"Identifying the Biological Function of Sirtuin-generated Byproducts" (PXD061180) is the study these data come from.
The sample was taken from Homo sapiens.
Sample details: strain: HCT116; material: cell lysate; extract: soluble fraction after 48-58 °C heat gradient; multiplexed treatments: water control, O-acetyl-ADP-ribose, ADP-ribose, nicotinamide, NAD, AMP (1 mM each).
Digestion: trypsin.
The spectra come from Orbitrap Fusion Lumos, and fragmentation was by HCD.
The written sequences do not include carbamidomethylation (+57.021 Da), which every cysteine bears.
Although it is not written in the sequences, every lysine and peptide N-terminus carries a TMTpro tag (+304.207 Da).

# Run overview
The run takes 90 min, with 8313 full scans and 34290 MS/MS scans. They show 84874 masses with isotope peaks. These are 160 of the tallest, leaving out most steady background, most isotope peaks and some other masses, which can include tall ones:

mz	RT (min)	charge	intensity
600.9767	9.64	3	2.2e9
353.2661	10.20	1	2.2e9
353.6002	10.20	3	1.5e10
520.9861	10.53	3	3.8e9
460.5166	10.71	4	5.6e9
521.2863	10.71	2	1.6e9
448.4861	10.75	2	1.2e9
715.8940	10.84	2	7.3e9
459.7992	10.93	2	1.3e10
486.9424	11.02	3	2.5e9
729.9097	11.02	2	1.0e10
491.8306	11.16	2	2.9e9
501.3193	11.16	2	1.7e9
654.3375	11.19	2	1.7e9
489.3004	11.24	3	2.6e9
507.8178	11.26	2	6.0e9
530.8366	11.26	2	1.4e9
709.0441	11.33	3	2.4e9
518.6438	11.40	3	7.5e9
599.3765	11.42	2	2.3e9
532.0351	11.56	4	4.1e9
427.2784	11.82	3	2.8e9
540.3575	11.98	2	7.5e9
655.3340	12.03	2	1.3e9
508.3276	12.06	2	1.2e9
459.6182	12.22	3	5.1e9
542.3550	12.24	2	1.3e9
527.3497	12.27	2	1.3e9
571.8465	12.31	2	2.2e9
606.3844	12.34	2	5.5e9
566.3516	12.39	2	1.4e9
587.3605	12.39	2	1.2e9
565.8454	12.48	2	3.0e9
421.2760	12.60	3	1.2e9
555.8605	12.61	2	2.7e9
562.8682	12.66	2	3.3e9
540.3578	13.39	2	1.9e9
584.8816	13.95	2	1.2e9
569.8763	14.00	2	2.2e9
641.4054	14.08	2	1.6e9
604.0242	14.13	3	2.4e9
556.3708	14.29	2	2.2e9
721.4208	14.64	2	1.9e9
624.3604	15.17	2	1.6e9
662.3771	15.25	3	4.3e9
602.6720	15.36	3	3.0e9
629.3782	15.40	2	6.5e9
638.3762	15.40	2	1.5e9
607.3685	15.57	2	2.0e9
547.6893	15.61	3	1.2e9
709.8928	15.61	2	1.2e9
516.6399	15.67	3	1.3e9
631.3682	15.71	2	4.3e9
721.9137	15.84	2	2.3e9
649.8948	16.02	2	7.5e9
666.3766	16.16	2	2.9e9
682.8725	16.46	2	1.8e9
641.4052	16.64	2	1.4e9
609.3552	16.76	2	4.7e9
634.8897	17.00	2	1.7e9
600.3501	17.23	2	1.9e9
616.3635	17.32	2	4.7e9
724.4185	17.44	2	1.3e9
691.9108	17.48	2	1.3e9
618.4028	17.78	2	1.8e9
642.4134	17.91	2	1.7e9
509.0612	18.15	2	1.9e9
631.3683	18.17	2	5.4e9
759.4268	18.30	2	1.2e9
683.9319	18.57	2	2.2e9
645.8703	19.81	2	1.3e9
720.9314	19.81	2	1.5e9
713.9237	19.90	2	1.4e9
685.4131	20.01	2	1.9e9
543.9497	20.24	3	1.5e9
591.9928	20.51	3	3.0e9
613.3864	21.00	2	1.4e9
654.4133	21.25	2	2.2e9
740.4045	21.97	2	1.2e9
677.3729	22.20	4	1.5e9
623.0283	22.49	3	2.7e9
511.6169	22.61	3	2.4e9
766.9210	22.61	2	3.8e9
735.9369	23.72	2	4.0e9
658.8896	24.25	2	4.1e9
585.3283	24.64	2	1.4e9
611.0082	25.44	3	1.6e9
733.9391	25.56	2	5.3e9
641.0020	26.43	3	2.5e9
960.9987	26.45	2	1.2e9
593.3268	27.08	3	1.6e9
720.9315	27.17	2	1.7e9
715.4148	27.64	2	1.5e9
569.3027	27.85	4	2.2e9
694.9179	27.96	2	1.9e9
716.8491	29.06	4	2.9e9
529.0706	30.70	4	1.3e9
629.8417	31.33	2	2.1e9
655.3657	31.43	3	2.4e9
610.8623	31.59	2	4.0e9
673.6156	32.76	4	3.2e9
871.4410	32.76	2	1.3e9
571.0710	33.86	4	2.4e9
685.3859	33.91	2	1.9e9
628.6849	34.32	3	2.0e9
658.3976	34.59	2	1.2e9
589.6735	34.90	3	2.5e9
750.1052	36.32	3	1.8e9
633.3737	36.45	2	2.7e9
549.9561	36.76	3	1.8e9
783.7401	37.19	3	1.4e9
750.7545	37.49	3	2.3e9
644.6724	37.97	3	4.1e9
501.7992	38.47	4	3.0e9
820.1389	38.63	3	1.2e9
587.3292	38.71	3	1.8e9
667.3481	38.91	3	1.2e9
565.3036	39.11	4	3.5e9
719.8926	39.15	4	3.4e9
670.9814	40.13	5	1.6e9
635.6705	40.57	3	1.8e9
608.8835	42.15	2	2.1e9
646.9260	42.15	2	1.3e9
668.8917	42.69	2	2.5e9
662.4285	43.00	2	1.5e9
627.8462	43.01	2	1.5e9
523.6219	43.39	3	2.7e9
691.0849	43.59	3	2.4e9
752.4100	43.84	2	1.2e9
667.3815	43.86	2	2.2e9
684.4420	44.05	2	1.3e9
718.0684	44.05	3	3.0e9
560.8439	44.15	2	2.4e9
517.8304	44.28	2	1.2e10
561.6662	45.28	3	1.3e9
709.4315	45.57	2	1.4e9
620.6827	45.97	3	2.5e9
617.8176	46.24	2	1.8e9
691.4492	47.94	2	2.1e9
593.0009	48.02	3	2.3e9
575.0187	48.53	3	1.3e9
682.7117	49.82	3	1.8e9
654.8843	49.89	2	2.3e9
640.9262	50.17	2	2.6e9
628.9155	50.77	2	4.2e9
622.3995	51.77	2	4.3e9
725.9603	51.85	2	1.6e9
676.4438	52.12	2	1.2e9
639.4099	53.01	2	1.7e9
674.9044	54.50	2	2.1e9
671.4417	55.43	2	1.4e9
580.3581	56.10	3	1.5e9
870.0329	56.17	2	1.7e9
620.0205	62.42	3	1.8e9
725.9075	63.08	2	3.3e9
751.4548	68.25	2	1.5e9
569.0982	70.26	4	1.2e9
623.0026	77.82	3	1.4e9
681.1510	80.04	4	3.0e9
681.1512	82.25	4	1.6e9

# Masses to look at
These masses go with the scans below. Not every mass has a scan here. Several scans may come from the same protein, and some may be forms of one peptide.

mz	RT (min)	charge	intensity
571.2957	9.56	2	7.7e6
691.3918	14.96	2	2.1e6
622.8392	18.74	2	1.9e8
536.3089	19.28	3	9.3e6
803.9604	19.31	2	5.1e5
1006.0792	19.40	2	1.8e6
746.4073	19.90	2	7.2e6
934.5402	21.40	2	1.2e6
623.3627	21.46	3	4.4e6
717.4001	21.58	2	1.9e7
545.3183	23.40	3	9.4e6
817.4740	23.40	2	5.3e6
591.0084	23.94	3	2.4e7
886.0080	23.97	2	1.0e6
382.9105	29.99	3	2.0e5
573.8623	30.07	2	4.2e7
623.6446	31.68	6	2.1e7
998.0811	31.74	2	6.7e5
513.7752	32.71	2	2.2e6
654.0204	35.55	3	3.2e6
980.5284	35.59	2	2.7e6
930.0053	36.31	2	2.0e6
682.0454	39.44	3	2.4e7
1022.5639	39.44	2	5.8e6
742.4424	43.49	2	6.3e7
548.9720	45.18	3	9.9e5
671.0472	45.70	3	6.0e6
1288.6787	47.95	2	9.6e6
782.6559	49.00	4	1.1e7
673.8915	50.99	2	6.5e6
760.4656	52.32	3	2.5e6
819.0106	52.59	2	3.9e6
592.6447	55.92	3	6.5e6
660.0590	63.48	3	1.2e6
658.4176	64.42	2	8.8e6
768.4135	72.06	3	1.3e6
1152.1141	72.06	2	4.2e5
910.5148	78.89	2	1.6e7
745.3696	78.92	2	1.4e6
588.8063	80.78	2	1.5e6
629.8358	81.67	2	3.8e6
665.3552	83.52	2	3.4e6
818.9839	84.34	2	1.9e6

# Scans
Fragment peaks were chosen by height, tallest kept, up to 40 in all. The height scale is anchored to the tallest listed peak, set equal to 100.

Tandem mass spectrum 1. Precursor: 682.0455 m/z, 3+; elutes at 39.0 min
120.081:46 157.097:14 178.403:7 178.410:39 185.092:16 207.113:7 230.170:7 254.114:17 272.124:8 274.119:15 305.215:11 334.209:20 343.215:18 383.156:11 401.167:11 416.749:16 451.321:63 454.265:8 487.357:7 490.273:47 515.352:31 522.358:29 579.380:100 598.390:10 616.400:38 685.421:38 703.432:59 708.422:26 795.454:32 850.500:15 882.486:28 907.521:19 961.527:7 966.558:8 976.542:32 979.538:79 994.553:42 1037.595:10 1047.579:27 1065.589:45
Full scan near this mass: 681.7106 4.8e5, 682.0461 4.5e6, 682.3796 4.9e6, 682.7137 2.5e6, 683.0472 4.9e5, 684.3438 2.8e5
Candidates:
1. PLTSFGSAPSSEGAK 99%
Annotated peaks: 451.321 (y1+), 522.358 (y2+), 579.380 (y3+), 708.422 (y4+), 795.454 (y5+), 882.486 (y6+), 979.538 (y7+), 490.273 (y7++), 515.352 (b2+), 616.400 (b3+), 703.432 (b4+), 850.500 (b5+), 907.521 (b6+), 994.553 (b7+), 1065.589 (b8+), 961.527 (y7-H2O+), 598.390 (b3-H2O+), 685.421 (b4-H2O+), 976.542 (b7-H2O+), 1047.579 (b8-H2O+), 487.357 (a2+), 966.558 (a7+), 1037.595 (a8+), 157.097 (int(PS-CO)), 185.092 (int(PS)), 254.114 (int(PSS-H2O)), 272.124 (int(PSS)), 401.167 (int(PSSE)), 120.081 (imm. F), 305.215 (intact tag)

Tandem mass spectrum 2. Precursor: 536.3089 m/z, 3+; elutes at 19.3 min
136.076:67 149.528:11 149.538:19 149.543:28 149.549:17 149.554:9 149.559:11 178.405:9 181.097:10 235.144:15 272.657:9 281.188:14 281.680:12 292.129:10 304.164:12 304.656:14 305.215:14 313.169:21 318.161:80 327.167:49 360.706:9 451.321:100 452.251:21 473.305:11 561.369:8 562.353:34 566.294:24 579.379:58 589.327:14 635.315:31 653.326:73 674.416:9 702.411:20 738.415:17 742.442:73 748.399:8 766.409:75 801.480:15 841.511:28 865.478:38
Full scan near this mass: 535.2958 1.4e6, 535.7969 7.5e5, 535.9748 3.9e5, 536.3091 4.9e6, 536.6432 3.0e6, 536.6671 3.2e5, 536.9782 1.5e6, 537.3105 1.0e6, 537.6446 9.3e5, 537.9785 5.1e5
Candidates:
1. M[Oxidation]NSIVYQK 99%
Annotated peaks: 451.321 (y1+), 579.379 (y2+), 742.442 (y3+), 841.511 (y4+), 452.251 (b1+), 566.294 (b2+), 653.326 (b3+), 766.409 (b4+), 865.478 (b5+), 561.369 (y2-H2O+), 562.353 (y2-NH3+), 281.680 (y2-NH3++), 589.327 (b3-CH4SO+), 635.315 (b3-H2O+), 702.411 (b4-CH4SO+), 748.399 (b4-H2O+), 801.480 (b5-CH4SO+), 738.415 (a4+), 292.129 (int(YQ)), 136.076 (imm. Y), 305.215 (intact tag)

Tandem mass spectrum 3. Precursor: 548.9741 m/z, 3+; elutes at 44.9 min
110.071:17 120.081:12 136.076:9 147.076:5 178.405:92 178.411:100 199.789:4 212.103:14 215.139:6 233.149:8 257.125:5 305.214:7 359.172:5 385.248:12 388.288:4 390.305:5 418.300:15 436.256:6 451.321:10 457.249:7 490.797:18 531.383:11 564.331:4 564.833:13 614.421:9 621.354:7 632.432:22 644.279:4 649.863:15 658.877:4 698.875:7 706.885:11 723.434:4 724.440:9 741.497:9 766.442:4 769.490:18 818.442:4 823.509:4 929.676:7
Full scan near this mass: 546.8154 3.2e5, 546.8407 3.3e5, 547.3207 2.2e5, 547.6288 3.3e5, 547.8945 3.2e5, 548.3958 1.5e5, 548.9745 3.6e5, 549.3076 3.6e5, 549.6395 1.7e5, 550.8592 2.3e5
Candidates:
1. IITHPNFNGNTL 99%
Annotated peaks: 233.149 (y2+), 418.300 (b1+), 531.383 (b2+), 632.432 (b3+), 769.490 (b4+), 385.248 (b4++), 490.797 (b6++), 564.331 (b7++), 621.354 (b8++), 649.863 (b9++), 706.885 (b10++), 215.139 (y2-H2O+), 614.421 (b3-H2O+), 390.305 (a1+), 741.497 (a4+), 359.172 (int(PNF)), 644.279 (int(PNFNGN)), 110.071 (imm. H), 120.081 (imm. F), 305.214 (intact tag)

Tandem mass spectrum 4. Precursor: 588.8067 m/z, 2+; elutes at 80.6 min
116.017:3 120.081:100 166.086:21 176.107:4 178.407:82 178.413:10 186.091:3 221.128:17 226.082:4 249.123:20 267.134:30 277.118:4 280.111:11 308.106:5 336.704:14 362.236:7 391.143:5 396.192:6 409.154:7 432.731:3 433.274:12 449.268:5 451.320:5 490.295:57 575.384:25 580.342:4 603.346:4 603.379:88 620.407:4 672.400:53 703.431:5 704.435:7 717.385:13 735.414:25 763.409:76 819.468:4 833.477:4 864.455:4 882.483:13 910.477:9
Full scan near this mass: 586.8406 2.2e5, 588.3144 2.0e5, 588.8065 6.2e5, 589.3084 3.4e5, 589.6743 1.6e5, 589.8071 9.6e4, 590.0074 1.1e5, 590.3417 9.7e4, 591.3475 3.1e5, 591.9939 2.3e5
Candidates:
1. GAGLCFTF 99%
Annotated peaks: 166.086 (y1+), 267.134 (y2+), 362.236 (b1+), 433.274 (b2+), 490.295 (b3+), 603.379 (b4+), 763.409 (b5+), 910.477 (b6+), 249.123 (y2-H2O+), 396.192 (y3-H2O+), 575.384 (a4+), 735.414 (a5+), 882.483 (a6+), 280.111 (int(CF-CO)), 308.106 (int(CF)), 391.143 (int(CFT-H2O)), 409.154 (int(CFT)), 120.081 (imm. F)

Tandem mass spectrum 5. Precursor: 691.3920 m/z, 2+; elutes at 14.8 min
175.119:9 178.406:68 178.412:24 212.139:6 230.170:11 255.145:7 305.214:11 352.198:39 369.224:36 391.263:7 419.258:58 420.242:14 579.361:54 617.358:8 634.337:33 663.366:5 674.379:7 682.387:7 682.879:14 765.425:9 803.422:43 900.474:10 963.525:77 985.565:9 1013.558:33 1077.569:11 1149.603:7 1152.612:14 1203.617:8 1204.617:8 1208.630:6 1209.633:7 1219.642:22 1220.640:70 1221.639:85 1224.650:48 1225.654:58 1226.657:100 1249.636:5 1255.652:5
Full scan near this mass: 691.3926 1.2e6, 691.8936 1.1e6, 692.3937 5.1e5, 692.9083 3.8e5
Candidates:
1. NPTGEPIPPR 99%
Annotated peaks: 175.119 (y1+), 369.224 (y3+), 579.361 (y5+), 765.425 (y7+), 963.525 (y9+), 419.258 (b1+), 617.358 (b3+), 674.379 (b4+), 803.422 (b5+), 900.474 (b6+), 1013.558 (b7+), 255.145 (y2-NH3+), 352.198 (y3-NH3+), 391.263 (a1+), 985.565 (a7+), 682.387 (precursor-H2O++), 682.879 (precursor-NH3++), 305.214 (intact tag)

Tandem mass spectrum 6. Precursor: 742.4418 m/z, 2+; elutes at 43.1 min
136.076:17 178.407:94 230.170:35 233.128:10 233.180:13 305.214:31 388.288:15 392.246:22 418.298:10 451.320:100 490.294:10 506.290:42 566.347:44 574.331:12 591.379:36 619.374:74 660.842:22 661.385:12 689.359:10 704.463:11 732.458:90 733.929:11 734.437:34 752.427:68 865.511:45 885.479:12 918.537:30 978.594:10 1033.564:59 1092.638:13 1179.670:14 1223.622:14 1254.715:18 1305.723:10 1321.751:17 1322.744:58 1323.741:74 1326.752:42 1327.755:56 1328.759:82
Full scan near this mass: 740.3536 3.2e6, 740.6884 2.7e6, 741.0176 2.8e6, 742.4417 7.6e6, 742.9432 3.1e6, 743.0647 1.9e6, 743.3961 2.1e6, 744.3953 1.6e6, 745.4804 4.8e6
Candidates:
1. SNILWDK 99%
Annotated peaks: 451.320 (y1+), 566.347 (y2+), 752.427 (y3+), 865.511 (y4+), 978.594 (y5+), 1092.638 (y6+), 392.246 (b1+), 506.290 (b2+), 619.374 (b3+), 732.458 (b4+), 918.537 (b5+), 1033.564 (b6+), 591.379 (a3+), 704.463 (a4+), 733.929 (precursor-NH3++), 305.214 (intact tag)

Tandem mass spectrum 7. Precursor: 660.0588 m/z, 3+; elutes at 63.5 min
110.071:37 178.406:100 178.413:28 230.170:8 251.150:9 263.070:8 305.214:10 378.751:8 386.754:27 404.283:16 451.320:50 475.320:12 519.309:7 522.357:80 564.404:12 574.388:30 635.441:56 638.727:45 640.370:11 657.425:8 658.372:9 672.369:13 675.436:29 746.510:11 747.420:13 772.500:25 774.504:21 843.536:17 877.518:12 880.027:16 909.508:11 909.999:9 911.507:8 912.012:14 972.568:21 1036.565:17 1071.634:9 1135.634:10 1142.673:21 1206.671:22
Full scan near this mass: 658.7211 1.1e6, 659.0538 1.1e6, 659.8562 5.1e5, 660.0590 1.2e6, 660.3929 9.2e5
Candidates:
1. VAVTVM[Oxidation]DVAHLAK 99%
Annotated peaks: 451.320 (y1+), 522.357 (y2+), 635.441 (y3+), 772.500 (y4+), 386.754 (y4++), 843.536 (y5+), 404.283 (b1+), 475.320 (b2+), 574.388 (b3+), 675.436 (b4+), 774.504 (b5+), 1036.565 (b7+), 1135.634 (b8+), 1206.671 (b9+), 672.369 (b10++), 657.425 (b4-H2O+), 972.568 (b7-CH4SO+), 1071.634 (b8-CH4SO+), 1142.673 (b9-CH4SO+), 746.510 (a5+), 638.727 (precursor-CH4SO+++), 251.150 (int(HL)), 263.070 (int(M[Oxidation]D)), 110.071 (imm. H), 305.214 (intact tag)

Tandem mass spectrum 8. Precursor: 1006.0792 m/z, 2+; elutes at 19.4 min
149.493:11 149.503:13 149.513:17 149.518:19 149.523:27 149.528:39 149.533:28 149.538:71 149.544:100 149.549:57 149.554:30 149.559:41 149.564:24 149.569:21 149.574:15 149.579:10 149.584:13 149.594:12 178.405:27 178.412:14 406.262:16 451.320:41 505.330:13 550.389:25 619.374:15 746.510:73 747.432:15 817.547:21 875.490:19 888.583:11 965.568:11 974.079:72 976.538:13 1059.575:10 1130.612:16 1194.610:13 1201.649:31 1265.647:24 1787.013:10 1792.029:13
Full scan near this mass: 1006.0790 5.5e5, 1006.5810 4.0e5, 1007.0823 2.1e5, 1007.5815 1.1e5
Candidates:
1. TVNQQTM[Oxidation]AAPVVK 99%
Annotated peaks: 451.320 (y1+), 550.389 (y2+), 746.510 (y4+), 817.547 (y5+), 888.583 (y6+), 406.262 (b1+), 505.330 (b2+), 619.374 (b3+), 747.432 (b4+), 875.490 (b5+), 976.538 (b6+), 1194.610 (b8+), 1265.647 (b9+), 1059.575 (b7-CH4SO+), 1130.612 (b8-CH4SO+), 1201.649 (b9-CH4SO+), 974.079 (precursor-CH4SO++)

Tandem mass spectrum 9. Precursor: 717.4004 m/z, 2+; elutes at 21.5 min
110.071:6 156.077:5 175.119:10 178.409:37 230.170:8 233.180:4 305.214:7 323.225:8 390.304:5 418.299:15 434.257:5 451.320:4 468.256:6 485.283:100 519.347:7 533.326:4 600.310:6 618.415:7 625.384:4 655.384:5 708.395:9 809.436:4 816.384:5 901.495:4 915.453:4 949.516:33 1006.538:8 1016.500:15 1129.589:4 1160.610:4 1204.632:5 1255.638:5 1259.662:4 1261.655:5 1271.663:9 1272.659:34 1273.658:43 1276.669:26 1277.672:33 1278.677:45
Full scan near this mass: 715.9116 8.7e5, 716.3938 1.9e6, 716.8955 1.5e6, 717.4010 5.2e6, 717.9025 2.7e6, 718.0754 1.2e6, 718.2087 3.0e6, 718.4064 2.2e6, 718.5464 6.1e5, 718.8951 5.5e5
Candidates:
1. LTVSEDGPGVR 99%
Annotated peaks: 175.119 (y1+), 485.283 (y5+), 600.310 (y6+), 816.384 (y8+), 915.453 (y9+), 1016.500 (y10+), 418.299 (b1+), 519.347 (b2+), 618.415 (b3+), 949.516 (b6+), 1006.538 (b7+), 1160.610 (b9+), 468.256 (y5-NH3+), 390.304 (a1+), 708.395 (precursor-H2O++), 305.214 (intact tag)

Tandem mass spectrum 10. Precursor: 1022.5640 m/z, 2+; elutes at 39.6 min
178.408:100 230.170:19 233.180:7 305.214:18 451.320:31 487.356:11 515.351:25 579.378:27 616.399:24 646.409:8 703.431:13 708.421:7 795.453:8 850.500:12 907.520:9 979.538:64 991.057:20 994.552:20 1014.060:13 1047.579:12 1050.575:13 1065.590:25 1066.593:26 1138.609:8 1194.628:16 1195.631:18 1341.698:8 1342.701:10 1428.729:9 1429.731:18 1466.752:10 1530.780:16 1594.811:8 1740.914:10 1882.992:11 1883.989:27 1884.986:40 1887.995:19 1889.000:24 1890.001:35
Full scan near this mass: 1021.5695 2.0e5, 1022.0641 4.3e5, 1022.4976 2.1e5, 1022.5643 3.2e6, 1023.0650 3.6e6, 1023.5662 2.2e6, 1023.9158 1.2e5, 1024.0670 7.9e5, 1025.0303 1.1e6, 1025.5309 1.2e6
Same neutral mass as scan 1, in a different charge state. Shared peaks include that scan's b6+, b7+, b8+, y1+, y3+, y4+, y5+ and y7+.
Candidates:
1. PLTSFGSAPSSEGAK 99%
Annotated peaks: 451.320 (y1+), 579.378 (y3+), 708.421 (y4+), 795.453 (y5+), 979.538 (y7+), 1050.575 (y8+), 1194.628 (y10+), 1341.698 (y11+), 1428.729 (y12+), 515.351 (b2+), 616.399 (b3+), 703.431 (b4+), 850.500 (b5+), 907.520 (b6+), 994.552 (b7+), 1065.590 (b8+), 1047.579 (b8-H2O+), 487.356 (a2+), 1014.060 (precursor-NH3++), 305.214 (intact tag), 1066.593 (b8+ isotope), 1195.631 (y10+ isotope), 1342.701 (y11+ isotope)

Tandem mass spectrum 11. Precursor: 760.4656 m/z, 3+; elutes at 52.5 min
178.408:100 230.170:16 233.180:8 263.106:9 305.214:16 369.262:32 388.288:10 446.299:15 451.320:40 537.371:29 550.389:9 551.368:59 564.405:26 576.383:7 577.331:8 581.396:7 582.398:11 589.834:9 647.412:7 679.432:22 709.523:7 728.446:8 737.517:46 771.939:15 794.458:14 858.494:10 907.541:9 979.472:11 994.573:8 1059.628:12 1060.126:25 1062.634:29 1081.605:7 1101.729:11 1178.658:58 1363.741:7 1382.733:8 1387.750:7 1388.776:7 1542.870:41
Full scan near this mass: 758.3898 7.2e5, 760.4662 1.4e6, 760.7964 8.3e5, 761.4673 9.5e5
Candidates:
1. KPGPLPSSLDDLK 99%
Annotated peaks: 451.320 (y1+), 564.405 (y2+), 679.432 (y3+), 794.458 (y4+), 907.541 (y5+), 994.573 (y6+), 1081.605 (y7+), 1178.658 (y8+), 589.834 (y8++), 1542.870 (y12+), 771.939 (y12++), 737.517 (b1+), 369.262 (b1++), 446.299 (b3++), 1101.729 (b5+), 551.368 (b5++), 858.494 (b11++), 709.523 (a1+), 305.214 (intact tag)

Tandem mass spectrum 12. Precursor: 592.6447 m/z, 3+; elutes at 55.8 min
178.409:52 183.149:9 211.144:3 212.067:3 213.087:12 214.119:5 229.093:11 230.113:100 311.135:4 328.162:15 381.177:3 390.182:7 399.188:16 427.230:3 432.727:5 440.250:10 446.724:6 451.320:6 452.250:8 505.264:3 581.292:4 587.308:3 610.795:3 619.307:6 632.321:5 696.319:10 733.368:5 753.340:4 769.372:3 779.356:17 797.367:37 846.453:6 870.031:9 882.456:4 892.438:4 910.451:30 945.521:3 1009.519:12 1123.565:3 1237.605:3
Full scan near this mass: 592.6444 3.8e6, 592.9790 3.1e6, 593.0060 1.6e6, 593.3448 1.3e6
Candidates:
1. M[Oxidation]EDTLVNNVPLPN 99%
Annotated peaks: 230.113 (y2+), 440.250 (y4+), 452.250 (b1+), 581.292 (b2+), 696.319 (b3+), 797.367 (b4+), 910.451 (b5+), 1009.519 (b6+), 1123.565 (b7+), 1237.605 (b8+), 213.087 (y2-NH3+), 632.321 (b3-CH4SO+), 733.368 (b4-CH4SO+), 779.356 (b4-H2O+), 846.453 (b5-CH4SO+), 892.438 (b5-H2O+), 945.521 (b6-CH4SO+), 769.372 (a4+), 882.456 (a5+), 183.149 (int(PL-CO)), 211.144 (int(PL)), 214.119 (int(VN)), 229.093 (int(NN)), 328.162 (int(VNN)), 427.230 (int(VNNV))

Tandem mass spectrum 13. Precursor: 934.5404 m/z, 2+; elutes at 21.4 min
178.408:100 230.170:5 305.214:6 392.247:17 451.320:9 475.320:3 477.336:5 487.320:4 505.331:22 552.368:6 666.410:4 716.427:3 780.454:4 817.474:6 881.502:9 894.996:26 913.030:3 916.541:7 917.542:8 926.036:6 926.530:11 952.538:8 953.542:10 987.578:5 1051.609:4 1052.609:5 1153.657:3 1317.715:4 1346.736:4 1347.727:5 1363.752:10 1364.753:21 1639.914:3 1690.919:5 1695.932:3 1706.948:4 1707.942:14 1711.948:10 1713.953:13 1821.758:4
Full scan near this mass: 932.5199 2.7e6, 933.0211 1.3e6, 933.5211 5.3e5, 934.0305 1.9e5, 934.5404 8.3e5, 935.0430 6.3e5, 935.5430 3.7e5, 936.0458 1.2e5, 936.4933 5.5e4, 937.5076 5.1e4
Candidates:
1. SLPNTVATNNTK 99%
Annotated peaks: 451.320 (y1+), 552.368 (y2+), 666.410 (y3+), 780.454 (y4+), 881.502 (y5+), 952.538 (y6+), 1051.609 (y7+), 1363.752 (y10+), 392.247 (b1+), 505.331 (b2+), 716.427 (b4+), 817.474 (b5+), 916.541 (b6+), 987.578 (b7+), 1346.736 (y10-NH3+), 487.320 (b2-H2O+), 477.336 (a2+), 305.214 (intact tag), 917.542 (b6+ isotope), 1052.609 (y7+ isotope)

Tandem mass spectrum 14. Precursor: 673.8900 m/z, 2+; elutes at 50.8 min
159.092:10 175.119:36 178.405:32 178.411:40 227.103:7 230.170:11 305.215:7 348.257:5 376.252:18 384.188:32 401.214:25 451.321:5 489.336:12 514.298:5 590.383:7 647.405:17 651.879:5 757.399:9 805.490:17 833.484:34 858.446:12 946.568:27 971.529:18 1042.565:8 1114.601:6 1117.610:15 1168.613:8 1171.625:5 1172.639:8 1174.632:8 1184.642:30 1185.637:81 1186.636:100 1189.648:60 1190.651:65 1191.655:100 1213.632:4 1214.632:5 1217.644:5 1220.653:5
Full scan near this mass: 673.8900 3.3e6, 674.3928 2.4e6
Candidates:
1. ALTGWIPER 99%
Annotated peaks: 175.119 (y1+), 401.214 (y3+), 514.298 (y4+), 757.399 (y6+), 858.446 (y7+), 971.529 (y8+), 376.252 (b1+), 489.336 (b2+), 590.383 (b3+), 647.405 (b4+), 833.484 (b5+), 946.568 (b6+), 384.188 (y3-NH3+), 348.257 (a1+), 805.490 (a5+), 159.092 (imm. W), 305.215 (intact tag)

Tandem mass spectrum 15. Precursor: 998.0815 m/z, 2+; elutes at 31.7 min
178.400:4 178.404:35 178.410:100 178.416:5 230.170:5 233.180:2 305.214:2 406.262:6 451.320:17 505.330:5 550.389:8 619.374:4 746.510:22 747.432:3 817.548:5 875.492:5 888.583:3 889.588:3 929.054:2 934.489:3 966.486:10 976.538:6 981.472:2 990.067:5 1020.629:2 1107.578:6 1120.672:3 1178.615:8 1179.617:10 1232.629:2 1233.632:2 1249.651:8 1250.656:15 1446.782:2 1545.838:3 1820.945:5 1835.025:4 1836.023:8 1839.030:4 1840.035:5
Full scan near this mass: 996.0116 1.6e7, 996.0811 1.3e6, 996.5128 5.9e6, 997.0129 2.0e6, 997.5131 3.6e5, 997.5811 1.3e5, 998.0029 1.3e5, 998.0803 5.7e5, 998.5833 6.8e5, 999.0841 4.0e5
Relative to scan 8, this peptide measures about 16.00 Da lighter. Shared peaks include scan 8's b4+, b5+, b6+, y1+, y2+, y4+, y5+ and y6+. Moved by the same mass: that scan's b8+ to 1178.615, b9+ to 1249.651.
Candidates:
1. TVNQQTMAAPVVK 99%
Annotated peaks: 451.320 (y1+), 550.389 (y2+), 746.510 (y4+), 817.548 (y5+), 888.583 (y6+), 1120.672 (y8+), 406.262 (b1+), 505.330 (b2+), 619.374 (b3+), 747.432 (b4+), 875.492 (b5+), 976.538 (b6+), 1107.578 (b7+), 1178.615 (b8+), 1249.651 (b9+), 1232.629 (b9-NH3+), 305.214 (intact tag), 889.588 (y6+ isotope), 1179.617 (b8+ isotope), 1233.632 (b9-NH3+ isotope)

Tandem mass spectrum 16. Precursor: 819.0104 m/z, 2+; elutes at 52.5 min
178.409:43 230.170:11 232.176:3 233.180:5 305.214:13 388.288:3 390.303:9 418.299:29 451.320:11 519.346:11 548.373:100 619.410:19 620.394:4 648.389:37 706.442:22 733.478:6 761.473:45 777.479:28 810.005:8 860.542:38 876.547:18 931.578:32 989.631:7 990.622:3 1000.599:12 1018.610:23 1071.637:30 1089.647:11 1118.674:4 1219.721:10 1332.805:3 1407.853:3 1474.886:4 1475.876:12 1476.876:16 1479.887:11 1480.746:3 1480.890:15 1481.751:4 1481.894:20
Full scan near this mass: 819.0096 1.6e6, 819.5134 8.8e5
Candidates:
1. LTEIVASAPK 99%
Annotated peaks: 451.320 (y1+), 548.373 (y2+), 619.410 (y3+), 706.442 (y4+), 777.479 (y5+), 876.547 (y6+), 989.631 (y7+), 1118.674 (y8+), 1219.721 (y9+), 418.299 (b1+), 519.346 (b2+), 648.389 (b3+), 761.473 (b4+), 860.542 (b5+), 931.578 (b6+), 1018.610 (b7+), 1089.647 (b8+), 1000.599 (b7-H2O+), 1071.637 (b8-H2O+), 390.303 (a1+), 620.394 (a3+), 733.478 (a4+), 990.622 (a7+), 810.005 (precursor-H2O++), 305.214 (intact tag)

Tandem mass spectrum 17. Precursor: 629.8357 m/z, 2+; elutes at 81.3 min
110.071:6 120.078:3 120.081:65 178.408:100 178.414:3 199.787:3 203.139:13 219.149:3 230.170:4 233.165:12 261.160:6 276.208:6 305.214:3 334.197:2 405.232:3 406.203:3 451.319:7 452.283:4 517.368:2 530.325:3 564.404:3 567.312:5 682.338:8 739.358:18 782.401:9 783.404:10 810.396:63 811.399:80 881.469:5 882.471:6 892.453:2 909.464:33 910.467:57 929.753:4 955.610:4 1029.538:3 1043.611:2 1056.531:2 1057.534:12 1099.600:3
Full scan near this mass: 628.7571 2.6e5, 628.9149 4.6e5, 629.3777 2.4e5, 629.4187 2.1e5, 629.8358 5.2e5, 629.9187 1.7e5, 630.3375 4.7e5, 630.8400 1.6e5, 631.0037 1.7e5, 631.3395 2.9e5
Candidates:
1. FDDGAVFLA 99%
Annotated peaks: 203.139 (y2+), 452.283 (b1+), 567.312 (b2+), 682.338 (b3+), 739.358 (b4+), 810.396 (b5+), 909.464 (b6+), 1056.531 (b7+), 782.401 (a5+), 881.469 (a6+), 120.081 (imm. F), 305.214 (intact tag)

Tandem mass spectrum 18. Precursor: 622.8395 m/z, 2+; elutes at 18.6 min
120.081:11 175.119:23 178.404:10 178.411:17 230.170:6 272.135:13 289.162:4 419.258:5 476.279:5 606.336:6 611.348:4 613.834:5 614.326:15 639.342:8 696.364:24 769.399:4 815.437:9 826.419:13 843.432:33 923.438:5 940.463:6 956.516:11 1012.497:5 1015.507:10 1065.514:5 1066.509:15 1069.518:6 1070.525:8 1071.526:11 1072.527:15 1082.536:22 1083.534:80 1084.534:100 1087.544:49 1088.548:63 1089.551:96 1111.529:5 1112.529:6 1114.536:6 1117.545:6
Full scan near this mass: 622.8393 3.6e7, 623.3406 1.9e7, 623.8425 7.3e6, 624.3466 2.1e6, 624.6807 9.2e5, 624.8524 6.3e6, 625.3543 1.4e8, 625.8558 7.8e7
Candidates:
1. NGYGFINR 99%
Annotated peaks: 175.119 (y1+), 289.162 (y2+), 606.336 (y5+), 769.399 (y6+), 826.419 (y7+), 419.258 (b1+), 476.279 (b2+), 639.342 (b3+), 696.364 (b4+), 843.432 (b5+), 956.516 (b6+), 272.135 (y2-NH3+), 611.348 (a3+), 815.437 (a5+), 613.834 (precursor-H2O++), 614.326 (precursor-NH3++), 120.081 (imm. F)

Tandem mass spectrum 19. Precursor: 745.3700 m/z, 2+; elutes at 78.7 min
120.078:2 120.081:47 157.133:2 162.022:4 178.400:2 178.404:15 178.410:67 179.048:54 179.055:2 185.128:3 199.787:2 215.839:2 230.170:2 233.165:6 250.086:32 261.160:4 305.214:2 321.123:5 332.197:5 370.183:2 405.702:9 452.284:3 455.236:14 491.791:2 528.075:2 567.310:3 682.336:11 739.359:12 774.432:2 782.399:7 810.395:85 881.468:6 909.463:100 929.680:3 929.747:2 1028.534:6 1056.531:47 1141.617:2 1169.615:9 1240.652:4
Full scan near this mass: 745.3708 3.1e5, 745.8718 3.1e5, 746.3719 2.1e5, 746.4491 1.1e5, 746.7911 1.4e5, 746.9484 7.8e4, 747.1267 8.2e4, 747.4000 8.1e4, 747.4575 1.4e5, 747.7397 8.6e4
Compared with scan 17, the neutral mass is about 231.07 Da heavier. The peaks in common include that scan's b1+, b2+, b3+, b4+, b5+, b6+ and b7+.
Candidates:
1. FDDGAVFLAAC 99%
Annotated peaks: 179.048 (y1+), 250.086 (y2+), 321.123 (y3+), 452.284 (b1+), 567.310 (b2+), 682.336 (b3+), 739.359 (b4+), 810.395 (b5+), 909.463 (b6+), 1056.531 (b7+), 1169.615 (b8+), 1240.652 (b9+), 782.399 (a5+), 881.468 (a6+), 1028.534 (a7+), 1141.617 (a8+), 157.133 (int(LA-CO)), 185.128 (int(LA)), 233.165 (int(FL-CO)), 261.160 (int(FL)), 332.197 (int(FLA)), 120.081 (imm. F), 305.214 (intact tag)

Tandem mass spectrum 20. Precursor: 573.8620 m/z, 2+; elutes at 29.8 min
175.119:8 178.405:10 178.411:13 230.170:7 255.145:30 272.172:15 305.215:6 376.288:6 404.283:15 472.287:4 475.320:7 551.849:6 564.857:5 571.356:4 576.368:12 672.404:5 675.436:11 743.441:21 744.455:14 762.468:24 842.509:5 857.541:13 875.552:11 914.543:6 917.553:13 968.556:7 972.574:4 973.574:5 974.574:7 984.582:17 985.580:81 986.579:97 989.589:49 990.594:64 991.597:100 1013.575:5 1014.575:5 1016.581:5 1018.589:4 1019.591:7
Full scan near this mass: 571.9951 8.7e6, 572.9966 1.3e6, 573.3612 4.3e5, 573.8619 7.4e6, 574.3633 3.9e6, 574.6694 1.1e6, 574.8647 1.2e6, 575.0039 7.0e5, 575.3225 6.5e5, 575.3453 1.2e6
Candidates:
1. VATVSLPR 99%
Annotated peaks: 175.119 (y1+), 272.172 (y2+), 472.287 (y4+), 571.356 (y5+), 672.404 (y6+), 743.441 (y7+), 404.283 (b1+), 475.320 (b2+), 576.368 (b3+), 675.436 (b4+), 762.468 (b5+), 875.552 (b6+), 255.145 (y2-NH3+), 744.455 (b5-H2O+), 857.541 (b6-H2O+), 376.288 (a1+), 564.857 (precursor-H2O++), 305.215 (intact tag)

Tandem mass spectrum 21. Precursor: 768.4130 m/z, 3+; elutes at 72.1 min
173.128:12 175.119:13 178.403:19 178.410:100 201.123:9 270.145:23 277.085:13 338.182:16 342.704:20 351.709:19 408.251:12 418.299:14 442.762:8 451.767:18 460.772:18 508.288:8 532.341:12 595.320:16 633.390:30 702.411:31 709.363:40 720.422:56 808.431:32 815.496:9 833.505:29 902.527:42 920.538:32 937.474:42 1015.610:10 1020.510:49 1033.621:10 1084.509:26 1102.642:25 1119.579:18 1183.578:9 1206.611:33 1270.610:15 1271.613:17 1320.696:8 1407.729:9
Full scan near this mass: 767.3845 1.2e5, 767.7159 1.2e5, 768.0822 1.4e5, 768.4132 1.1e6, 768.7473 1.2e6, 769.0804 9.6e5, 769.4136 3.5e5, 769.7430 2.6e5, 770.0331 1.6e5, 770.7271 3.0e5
Candidates:
1. LGGTSLSLSVM[Oxidation]EVNSGIYR 99%
Annotated peaks: 175.119 (y1+), 338.182 (y2+), 508.288 (y4+), 595.320 (y5+), 709.363 (y6+), 808.431 (y7+), 937.474 (y8+), 1084.509 (y9+), 1183.578 (y10+), 1270.610 (y11+), 418.299 (b1+), 532.341 (b3+), 633.390 (b4+), 720.422 (b5+), 833.505 (b6+), 920.538 (b7+), 1033.621 (b8+), 1020.510 (y9-CH4SO+), 1119.579 (y10-CH4SO+), 1206.611 (y11-CH4SO+), 702.411 (b5-H2O+), 815.496 (b6-H2O+), 902.527 (b7-H2O+), 1015.610 (b8-H2O+), 1102.642 (b9-H2O+), 173.128 (int(SL-CO)), 201.123 (int(SL)), 277.085 (int(M[Oxidation]E)), 1271.613 (y11+ isotope)

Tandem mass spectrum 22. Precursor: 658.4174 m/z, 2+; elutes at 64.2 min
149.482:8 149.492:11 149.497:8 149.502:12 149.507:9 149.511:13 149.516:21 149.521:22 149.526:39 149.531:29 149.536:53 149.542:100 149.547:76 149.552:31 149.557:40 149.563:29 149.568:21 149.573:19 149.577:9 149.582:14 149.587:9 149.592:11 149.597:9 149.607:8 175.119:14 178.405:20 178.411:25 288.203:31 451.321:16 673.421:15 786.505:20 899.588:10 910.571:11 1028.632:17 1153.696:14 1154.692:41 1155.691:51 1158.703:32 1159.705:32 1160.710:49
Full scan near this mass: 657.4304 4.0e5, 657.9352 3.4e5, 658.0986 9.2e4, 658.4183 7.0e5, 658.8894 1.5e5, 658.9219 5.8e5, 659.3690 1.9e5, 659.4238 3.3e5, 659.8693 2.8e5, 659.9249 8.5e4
Candidates:
1. TGPLLIELR 90%
Annotated peaks: 175.119 (y1+), 288.203 (y2+), 910.571 (y8+), 673.421 (b4+), 786.505 (b5+), 899.588 (b6+), 1028.632 (b7+)

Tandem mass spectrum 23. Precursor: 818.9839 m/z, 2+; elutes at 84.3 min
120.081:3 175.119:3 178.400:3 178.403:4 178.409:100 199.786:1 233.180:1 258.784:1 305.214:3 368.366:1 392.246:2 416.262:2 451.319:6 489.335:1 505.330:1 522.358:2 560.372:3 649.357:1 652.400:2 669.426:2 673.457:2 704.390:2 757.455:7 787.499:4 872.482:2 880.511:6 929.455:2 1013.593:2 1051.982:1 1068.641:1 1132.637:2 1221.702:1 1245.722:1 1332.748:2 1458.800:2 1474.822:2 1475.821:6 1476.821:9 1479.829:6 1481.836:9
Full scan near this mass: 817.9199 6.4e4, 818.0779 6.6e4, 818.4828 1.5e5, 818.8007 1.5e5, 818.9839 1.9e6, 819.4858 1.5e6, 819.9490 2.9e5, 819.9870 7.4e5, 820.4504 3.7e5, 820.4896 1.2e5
Candidates:
1. SLFLDLVELQR 99%
Annotated peaks: 175.119 (y1+), 416.262 (y3+), 757.455 (y6+), 872.482 (y7+), 1132.637 (y9+), 1245.722 (y10+), 392.246 (b1+), 505.330 (b2+), 652.400 (b3+), 880.511 (b5+), 1221.702 (b8+), 120.081 (imm. F), 305.214 (intact tag)

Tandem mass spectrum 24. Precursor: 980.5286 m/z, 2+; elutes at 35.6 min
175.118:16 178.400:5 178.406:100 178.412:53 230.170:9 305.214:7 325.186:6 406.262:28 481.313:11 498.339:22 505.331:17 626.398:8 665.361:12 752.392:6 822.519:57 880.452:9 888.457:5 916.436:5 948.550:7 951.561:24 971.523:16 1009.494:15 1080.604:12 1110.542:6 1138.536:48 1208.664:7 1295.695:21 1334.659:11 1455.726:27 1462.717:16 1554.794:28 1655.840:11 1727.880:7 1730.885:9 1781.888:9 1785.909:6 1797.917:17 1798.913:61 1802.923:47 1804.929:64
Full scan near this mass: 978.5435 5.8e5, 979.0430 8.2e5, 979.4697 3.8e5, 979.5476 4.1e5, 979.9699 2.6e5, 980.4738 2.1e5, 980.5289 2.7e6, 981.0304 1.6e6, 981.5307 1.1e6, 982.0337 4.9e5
Candidates:
1. TVCSQEEPVQPLLR 99%
Annotated peaks: 175.118 (y1+), 498.339 (y4+), 626.398 (y5+), 822.519 (y7+), 951.561 (y8+), 1080.604 (y9+), 1208.664 (y10+), 1295.695 (y11+), 1455.726 (y12+), 1554.794 (y13+), 406.262 (b1+), 505.331 (b2+), 665.361 (b3+), 752.392 (b4+), 880.452 (b5+), 1009.494 (b6+), 1138.536 (b7+), 1334.659 (b9+), 1462.717 (b10+), 481.313 (y4-NH3+), 1655.840 (b12-NH3+), 1110.542 (a7+), 971.523 (precursor-H2O++), 325.186 (int(PVQ)), 305.214 (intact tag)

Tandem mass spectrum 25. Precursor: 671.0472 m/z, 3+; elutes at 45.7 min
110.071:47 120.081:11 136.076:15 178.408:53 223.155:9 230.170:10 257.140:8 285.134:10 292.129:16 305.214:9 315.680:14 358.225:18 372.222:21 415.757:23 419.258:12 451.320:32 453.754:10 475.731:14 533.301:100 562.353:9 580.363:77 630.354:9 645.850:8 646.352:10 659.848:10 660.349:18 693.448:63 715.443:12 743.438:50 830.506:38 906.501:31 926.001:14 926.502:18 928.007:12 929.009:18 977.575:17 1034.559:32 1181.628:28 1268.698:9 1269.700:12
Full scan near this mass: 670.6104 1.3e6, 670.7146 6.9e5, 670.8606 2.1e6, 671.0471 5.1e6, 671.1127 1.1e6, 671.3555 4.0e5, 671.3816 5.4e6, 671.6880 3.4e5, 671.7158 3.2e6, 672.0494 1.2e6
Candidates:
1. NNPIYQFHIEK 99%
Annotated peaks: 451.320 (y1+), 580.363 (y2+), 693.448 (y3+), 830.506 (y4+), 415.757 (y4++), 977.575 (y5+), 1268.698 (y7+), 419.258 (b1+), 533.301 (b2+), 630.354 (b3+), 743.438 (b4+), 906.501 (b5+), 1034.559 (b6+), 1181.628 (b7+), 659.848 (b8++), 562.353 (y2-H2O+), 715.443 (a4+), 257.140 (int(FH-CO)), 285.134 (int(FH)), 292.129 (int(YQ)), 110.071 (imm. H), 120.081 (imm. F), 136.076 (imm. Y), 305.214 (intact tag), 1269.700 (y7+ isotope)

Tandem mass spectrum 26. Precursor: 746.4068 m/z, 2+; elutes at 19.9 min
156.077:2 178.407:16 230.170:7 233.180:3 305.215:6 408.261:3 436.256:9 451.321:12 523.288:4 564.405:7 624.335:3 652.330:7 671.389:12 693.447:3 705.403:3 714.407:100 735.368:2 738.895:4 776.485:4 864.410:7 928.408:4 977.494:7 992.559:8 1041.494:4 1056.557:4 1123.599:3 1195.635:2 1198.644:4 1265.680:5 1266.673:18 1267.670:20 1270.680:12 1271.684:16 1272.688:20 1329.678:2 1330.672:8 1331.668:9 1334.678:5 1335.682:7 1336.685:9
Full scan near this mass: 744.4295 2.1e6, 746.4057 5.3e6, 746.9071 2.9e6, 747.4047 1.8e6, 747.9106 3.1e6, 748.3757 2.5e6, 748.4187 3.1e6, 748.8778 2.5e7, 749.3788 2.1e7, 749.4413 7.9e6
Candidates:
1. MSEM[Oxidation]ELK 99%
Annotated peaks: 451.321 (y1+), 564.405 (y2+), 693.447 (y3+), 1056.557 (y6+), 436.256 (b1+), 523.288 (b2+), 652.330 (b3+), 928.408 (b5+), 1041.494 (b6+), 776.485 (y4-CH4SO+), 992.559 (y6-CH4SO+), 735.368 (b4-CH4SO+), 864.410 (b5-CH4SO+), 977.494 (b6-CH4SO+), 408.261 (a1+), 624.335 (a3+), 714.407 (precursor-CH4SO++), 305.215 (intact tag)

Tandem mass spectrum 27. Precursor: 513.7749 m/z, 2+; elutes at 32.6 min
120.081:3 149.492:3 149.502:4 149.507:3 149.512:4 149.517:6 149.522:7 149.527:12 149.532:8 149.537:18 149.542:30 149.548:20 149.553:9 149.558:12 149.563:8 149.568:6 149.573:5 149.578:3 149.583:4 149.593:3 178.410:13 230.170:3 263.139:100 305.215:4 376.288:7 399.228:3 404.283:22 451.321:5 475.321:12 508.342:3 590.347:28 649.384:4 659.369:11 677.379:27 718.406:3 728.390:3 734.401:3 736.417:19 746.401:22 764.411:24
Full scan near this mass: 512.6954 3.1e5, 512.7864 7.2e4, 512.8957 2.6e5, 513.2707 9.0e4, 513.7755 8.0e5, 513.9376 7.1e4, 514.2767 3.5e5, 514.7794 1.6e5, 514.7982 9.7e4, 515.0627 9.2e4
Candidates:
1. VADSSPF 95%
Annotated peaks: 263.139 (y2+), 404.283 (b1+), 475.321 (b2+), 590.347 (b3+), 677.379 (b4+), 764.411 (b5+), 659.369 (b4-H2O+), 746.401 (b5-H2O+), 376.288 (a1+), 649.384 (a4+), 736.417 (a5+), 120.081 (imm. F), 305.215 (intact tag)

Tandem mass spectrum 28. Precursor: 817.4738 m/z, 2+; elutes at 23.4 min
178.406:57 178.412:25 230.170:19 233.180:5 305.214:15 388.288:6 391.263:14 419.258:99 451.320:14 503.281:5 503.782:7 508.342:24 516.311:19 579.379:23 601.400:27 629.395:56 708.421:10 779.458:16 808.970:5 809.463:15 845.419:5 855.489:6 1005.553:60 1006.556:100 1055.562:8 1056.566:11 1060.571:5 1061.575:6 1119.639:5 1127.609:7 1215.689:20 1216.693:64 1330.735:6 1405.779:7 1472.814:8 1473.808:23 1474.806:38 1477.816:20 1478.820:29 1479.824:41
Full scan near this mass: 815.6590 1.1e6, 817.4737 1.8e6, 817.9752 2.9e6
Candidates:
1. NPLPEAEAGK 99%
Annotated peaks: 451.320 (y1+), 508.342 (y2+), 579.379 (y3+), 708.421 (y4+), 779.458 (y5+), 1005.553 (y7+), 503.281 (y7++), 1215.689 (y9+), 419.258 (b1+), 516.311 (b2+), 629.395 (b3+), 855.489 (b5+), 1055.562 (b7+), 391.263 (a1+), 601.400 (a3+), 305.214 (intact tag)

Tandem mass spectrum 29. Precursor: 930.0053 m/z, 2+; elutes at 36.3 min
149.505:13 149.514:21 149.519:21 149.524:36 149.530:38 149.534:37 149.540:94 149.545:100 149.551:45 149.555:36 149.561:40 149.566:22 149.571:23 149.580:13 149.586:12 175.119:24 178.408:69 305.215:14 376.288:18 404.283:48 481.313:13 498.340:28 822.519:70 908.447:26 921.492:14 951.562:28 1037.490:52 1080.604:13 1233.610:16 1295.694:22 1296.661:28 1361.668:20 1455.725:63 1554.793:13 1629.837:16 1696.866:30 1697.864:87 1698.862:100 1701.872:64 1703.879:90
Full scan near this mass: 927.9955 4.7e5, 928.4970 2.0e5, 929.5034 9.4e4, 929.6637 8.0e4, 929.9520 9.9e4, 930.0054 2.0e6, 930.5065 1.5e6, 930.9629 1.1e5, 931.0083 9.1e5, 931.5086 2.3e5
Compared with scan 24, this peptide measures about 101.05 Da lighter. Shared peaks include that scan's y1+, y4+, y7+, y8+, y9+, y11+ and y12+. Moved by the same mass: that scan's b2+ to 404.283 (b1+ here), b6+ to 908.447 (b5+ here), b7+ to 1037.490 (b6+ here), b9+ to 1233.610 (b8+ here), b10+ to 1361.668 (b9+ here).
Candidates:
1. VCSQEEPVQPLLR 99%
Annotated peaks: 175.119 (y1+), 498.340 (y4+), 822.519 (y7+), 951.562 (y8+), 1080.604 (y9+), 1295.694 (y11+), 1455.725 (y12+), 404.283 (b1+), 908.447 (b5+), 1037.490 (b6+), 1233.610 (b8+), 1361.668 (b9+), 481.313 (y4-NH3+), 376.288 (a1+), 921.492 (precursor-NH3++), 305.215 (intact tag)

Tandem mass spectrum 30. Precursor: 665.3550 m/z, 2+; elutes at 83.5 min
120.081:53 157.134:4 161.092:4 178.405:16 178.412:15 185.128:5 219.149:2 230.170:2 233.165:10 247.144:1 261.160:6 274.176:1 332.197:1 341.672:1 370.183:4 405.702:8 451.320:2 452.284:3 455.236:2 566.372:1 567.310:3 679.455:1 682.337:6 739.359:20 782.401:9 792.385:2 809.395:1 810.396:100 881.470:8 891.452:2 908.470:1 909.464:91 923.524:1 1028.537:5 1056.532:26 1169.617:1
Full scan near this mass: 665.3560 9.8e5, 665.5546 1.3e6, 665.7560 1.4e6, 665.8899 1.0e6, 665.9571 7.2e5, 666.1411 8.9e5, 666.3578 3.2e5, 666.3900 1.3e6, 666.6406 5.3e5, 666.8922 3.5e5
Against scan 17, the neutral mass is about 71.04 Da heavier. Recurring here: scan 17's b1+, b2+, b3+, b4+, b5+, b6+ and b7+. Moved by the same mass: that scan's y2+ to 274.176 (y3+ here).
Candidates:
1. FDDGAVFLAA 99%
Annotated peaks: 161.092 (y2+), 274.176 (y3+), 452.284 (b1+), 567.310 (b2+), 682.337 (b3+), 739.359 (b4+), 810.396 (b5+), 909.464 (b6+), 1056.532 (b7+), 1169.617 (b8+), 792.385 (b5-H2O+), 891.452 (b6-H2O+), 782.401 (a5+), 881.470 (a6+), 1028.537 (a7+), 157.134 (int(LA-CO)), 185.128 (int(LA)), 219.149 (int(VF-CO)), 233.165 (int(FL-CO)), 247.144 (int(VF)), 261.160 (int(FL)), 332.197 (int(FLA)), 120.081 (imm. F)

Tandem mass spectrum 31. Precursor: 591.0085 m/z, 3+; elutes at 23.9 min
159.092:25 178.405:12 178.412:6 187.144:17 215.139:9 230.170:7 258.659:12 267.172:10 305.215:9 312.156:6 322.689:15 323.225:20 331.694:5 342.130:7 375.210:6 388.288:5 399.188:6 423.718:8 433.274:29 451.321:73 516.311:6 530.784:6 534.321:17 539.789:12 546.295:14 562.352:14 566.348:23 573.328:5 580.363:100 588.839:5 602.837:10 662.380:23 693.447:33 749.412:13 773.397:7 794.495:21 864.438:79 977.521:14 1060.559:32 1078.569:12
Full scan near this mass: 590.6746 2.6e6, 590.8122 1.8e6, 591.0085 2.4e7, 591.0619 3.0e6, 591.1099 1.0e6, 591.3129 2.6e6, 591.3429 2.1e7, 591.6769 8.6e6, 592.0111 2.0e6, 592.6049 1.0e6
Candidates:
1. QTQSDLTIEK 99%
Annotated peaks: 451.321 (y1+), 580.363 (y2+), 693.447 (y3+), 794.495 (y4+), 433.274 (b1+), 534.321 (b2+), 662.380 (b3+), 749.412 (b4+), 864.438 (b5+), 977.521 (b6+), 1078.569 (b7+), 562.352 (y2-H2O+), 516.311 (b2-H2O+), 1060.559 (b7-H2O+), 187.144 (int(LT-CO)), 215.139 (int(LT)), 305.215 (intact tag)

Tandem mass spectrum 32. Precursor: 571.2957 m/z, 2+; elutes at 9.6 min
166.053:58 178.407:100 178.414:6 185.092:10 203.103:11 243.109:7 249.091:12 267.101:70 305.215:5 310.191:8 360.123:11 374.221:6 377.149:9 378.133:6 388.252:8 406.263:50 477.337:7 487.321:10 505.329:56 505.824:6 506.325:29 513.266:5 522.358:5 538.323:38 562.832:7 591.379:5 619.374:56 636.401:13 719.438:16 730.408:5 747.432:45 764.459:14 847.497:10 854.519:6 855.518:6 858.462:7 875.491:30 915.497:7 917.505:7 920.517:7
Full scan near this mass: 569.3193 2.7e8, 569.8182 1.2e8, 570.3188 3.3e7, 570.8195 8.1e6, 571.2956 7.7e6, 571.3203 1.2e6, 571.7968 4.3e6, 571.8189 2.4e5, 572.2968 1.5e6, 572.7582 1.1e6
Compared with scan 8, the neutral mass is about 869.57 Da lighter. The peaks in common include that scan's b1+, b2+, b3+, b4+ and b5+.
Candidates:
1. TVNQQTM[Oxidation] 99%
Annotated peaks: 166.053 (y1+), 267.101 (y2+), 406.263 (b1+), 505.329 (b2+), 619.374 (b3+), 747.432 (b4+), 875.491 (b5+), 203.103 (y2-CH4SO+), 249.091 (y2-H2O+), 377.149 (y3-H2O+), 378.133 (y3-NH3+), 487.321 (b2-H2O+), 730.408 (b4-NH3+), 858.462 (b5-NH3+), 477.337 (a2+), 591.379 (a3+), 719.438 (a4+), 847.497 (a5+), 243.109 (int(NQ)), 305.215 (intact tag)

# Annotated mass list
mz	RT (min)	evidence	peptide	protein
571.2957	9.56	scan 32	TVNQQTM[Oxidation]	PRRC2C
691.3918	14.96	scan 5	NPTGEPIPPR	NEMF
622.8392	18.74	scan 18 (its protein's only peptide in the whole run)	NGYGFINR	YBX1 (or a close relative) (rests on one peptide)
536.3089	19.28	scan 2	M[Oxidation]NSIVYQK	PRRC2C
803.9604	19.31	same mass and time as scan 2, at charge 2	M[Oxidation]NSIVYQK	PRRC2C
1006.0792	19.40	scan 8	TVNQQTM[Oxidation]AAPVVK	PRRC2C
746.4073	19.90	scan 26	MSEM[Oxidation]ELK	PRRC2C
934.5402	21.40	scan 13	SLPNTVATNNTK	PRRC2C
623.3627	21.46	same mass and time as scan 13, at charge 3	SLPNTVATNNTK	PRRC2C
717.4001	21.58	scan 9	LTVSEDGPGVR	SLC7A6OS
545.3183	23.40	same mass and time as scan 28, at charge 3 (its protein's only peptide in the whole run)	NPLPEAEAGK	SFSWAP (rests on one peptide)
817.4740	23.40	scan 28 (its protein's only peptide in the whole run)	NPLPEAEAGK	SFSWAP (rests on one peptide)
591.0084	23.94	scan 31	QTQSDLTIEK	TLK2
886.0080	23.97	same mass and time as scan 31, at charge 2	QTQSDLTIEK	TLK2
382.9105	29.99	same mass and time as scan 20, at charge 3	VATVSLPR	Trypsin (P00761) of Sus scrofa, a contaminant
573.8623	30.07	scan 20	VATVSLPR	Trypsin (P00761) of Sus scrofa, a contaminant
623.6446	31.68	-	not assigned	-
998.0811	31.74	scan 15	TVNQQTMAAPVVK	PRRC2C
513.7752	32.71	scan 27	VADSSPF	CAPG
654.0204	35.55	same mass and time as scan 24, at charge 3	TVCSQEEPVQPLLR	SLC7A6OS
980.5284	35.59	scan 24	TVCSQEEPVQPLLR	SLC7A6OS
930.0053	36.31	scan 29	VCSQEEPVQPLLR	SLC7A6OS
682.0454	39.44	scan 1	PLTSFGSAPSSEGAK	PRRC2C
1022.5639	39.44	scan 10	PLTSFGSAPSSEGAK	PRRC2C
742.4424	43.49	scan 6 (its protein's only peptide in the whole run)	SNILWDK	OCLN (rests on one peptide)
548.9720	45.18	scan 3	IITHPNFNGNTL	Trypsin (P00761) of Sus scrofa, a contaminant
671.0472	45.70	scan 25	NNPIYQFHIEK	CAPN7
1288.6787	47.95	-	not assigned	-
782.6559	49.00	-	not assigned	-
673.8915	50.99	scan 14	ALTGWIPER	CAPN7
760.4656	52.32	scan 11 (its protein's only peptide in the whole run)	KPGPLPSSLDDLK	MRTFB (rests on one peptide)
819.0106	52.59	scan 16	LTEIVASAPK	NEMF
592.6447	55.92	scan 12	M[Oxidation]EDTLVNNVPLPN	PRRC2C
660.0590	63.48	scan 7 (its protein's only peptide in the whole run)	VAVTVM[Oxidation]DVAHLAK	RRP12 (rests on one peptide)
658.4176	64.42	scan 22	TGPLLIELR	CAPN7
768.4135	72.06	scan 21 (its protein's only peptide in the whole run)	LGGTSLSLSVM[Oxidation]EVNSGIYR	HSPA14 (rests on one peptide)
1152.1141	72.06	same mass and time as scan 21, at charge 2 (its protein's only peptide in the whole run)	LGGTSLSLSVM[Oxidation]EVNSGIYR	HSPA14 (rests on one peptide)
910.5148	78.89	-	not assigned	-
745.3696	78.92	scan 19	FDDGAVFLAAC	PPP1R12A
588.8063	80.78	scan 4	GAGLCFTF	TLK2
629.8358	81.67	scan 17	FDDGAVFLA	PPP1R12A
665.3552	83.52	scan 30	FDDGAVFLAA	PPP1R12A
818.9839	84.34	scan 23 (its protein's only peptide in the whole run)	SLFLDLVELQR	ACOX3 (rests on one peptide)

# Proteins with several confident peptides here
- Scans 1, 2, 8, 10, 12, 13, 15, 26 and 32: 7 peptides of Protein PRRC2C (PRRC2C, Q9Y520). These scans cover residues 1121-1133, 2026-2040, 2196-2220, 2655-2661 and 2702-2709 of its 2896 residues.
- Scans 3 and 20: 2 peptides of Trypsin (P00761, Sus scrofa), a common contaminant. These scans cover residues 78-89 and 108-115 of its 231 residues.
- Scans 4 and 31: 2 peptides of Serine/threonine-protein kinase tousled-like 2 (TLK2, Q86UE8). These scans cover residues 168-175 and 207-216 of its 772 residues.
- Scans 5 and 16: 2 peptides of Ribosome quality control complex subunit NEMF (NEMF, O60524). These scans cover residues 170-179 and 579-588 of its 1076 residues.
- Scans 9, 24 and 29: 3 peptides of Probable RNA polymerase II nuclear localization protein SLC7A6OS (SLC7A6OS, Q96CW6). These scans cover residues 60-73 and 176-186 of its 309 residues.
- Scans 14, 22 and 25: 3 peptides of Calpain-7 (CAPN7, Q9Y6W3). These scans cover residues 399-407 and 713-732 of its 813 residues.
- Scans 17, 19 and 30: 3 peptides of Protein phosphatase 1 regulatory subunit 12A (PPP1R12A, O14974). These scans cover residues 38-48 of its 1030 residues.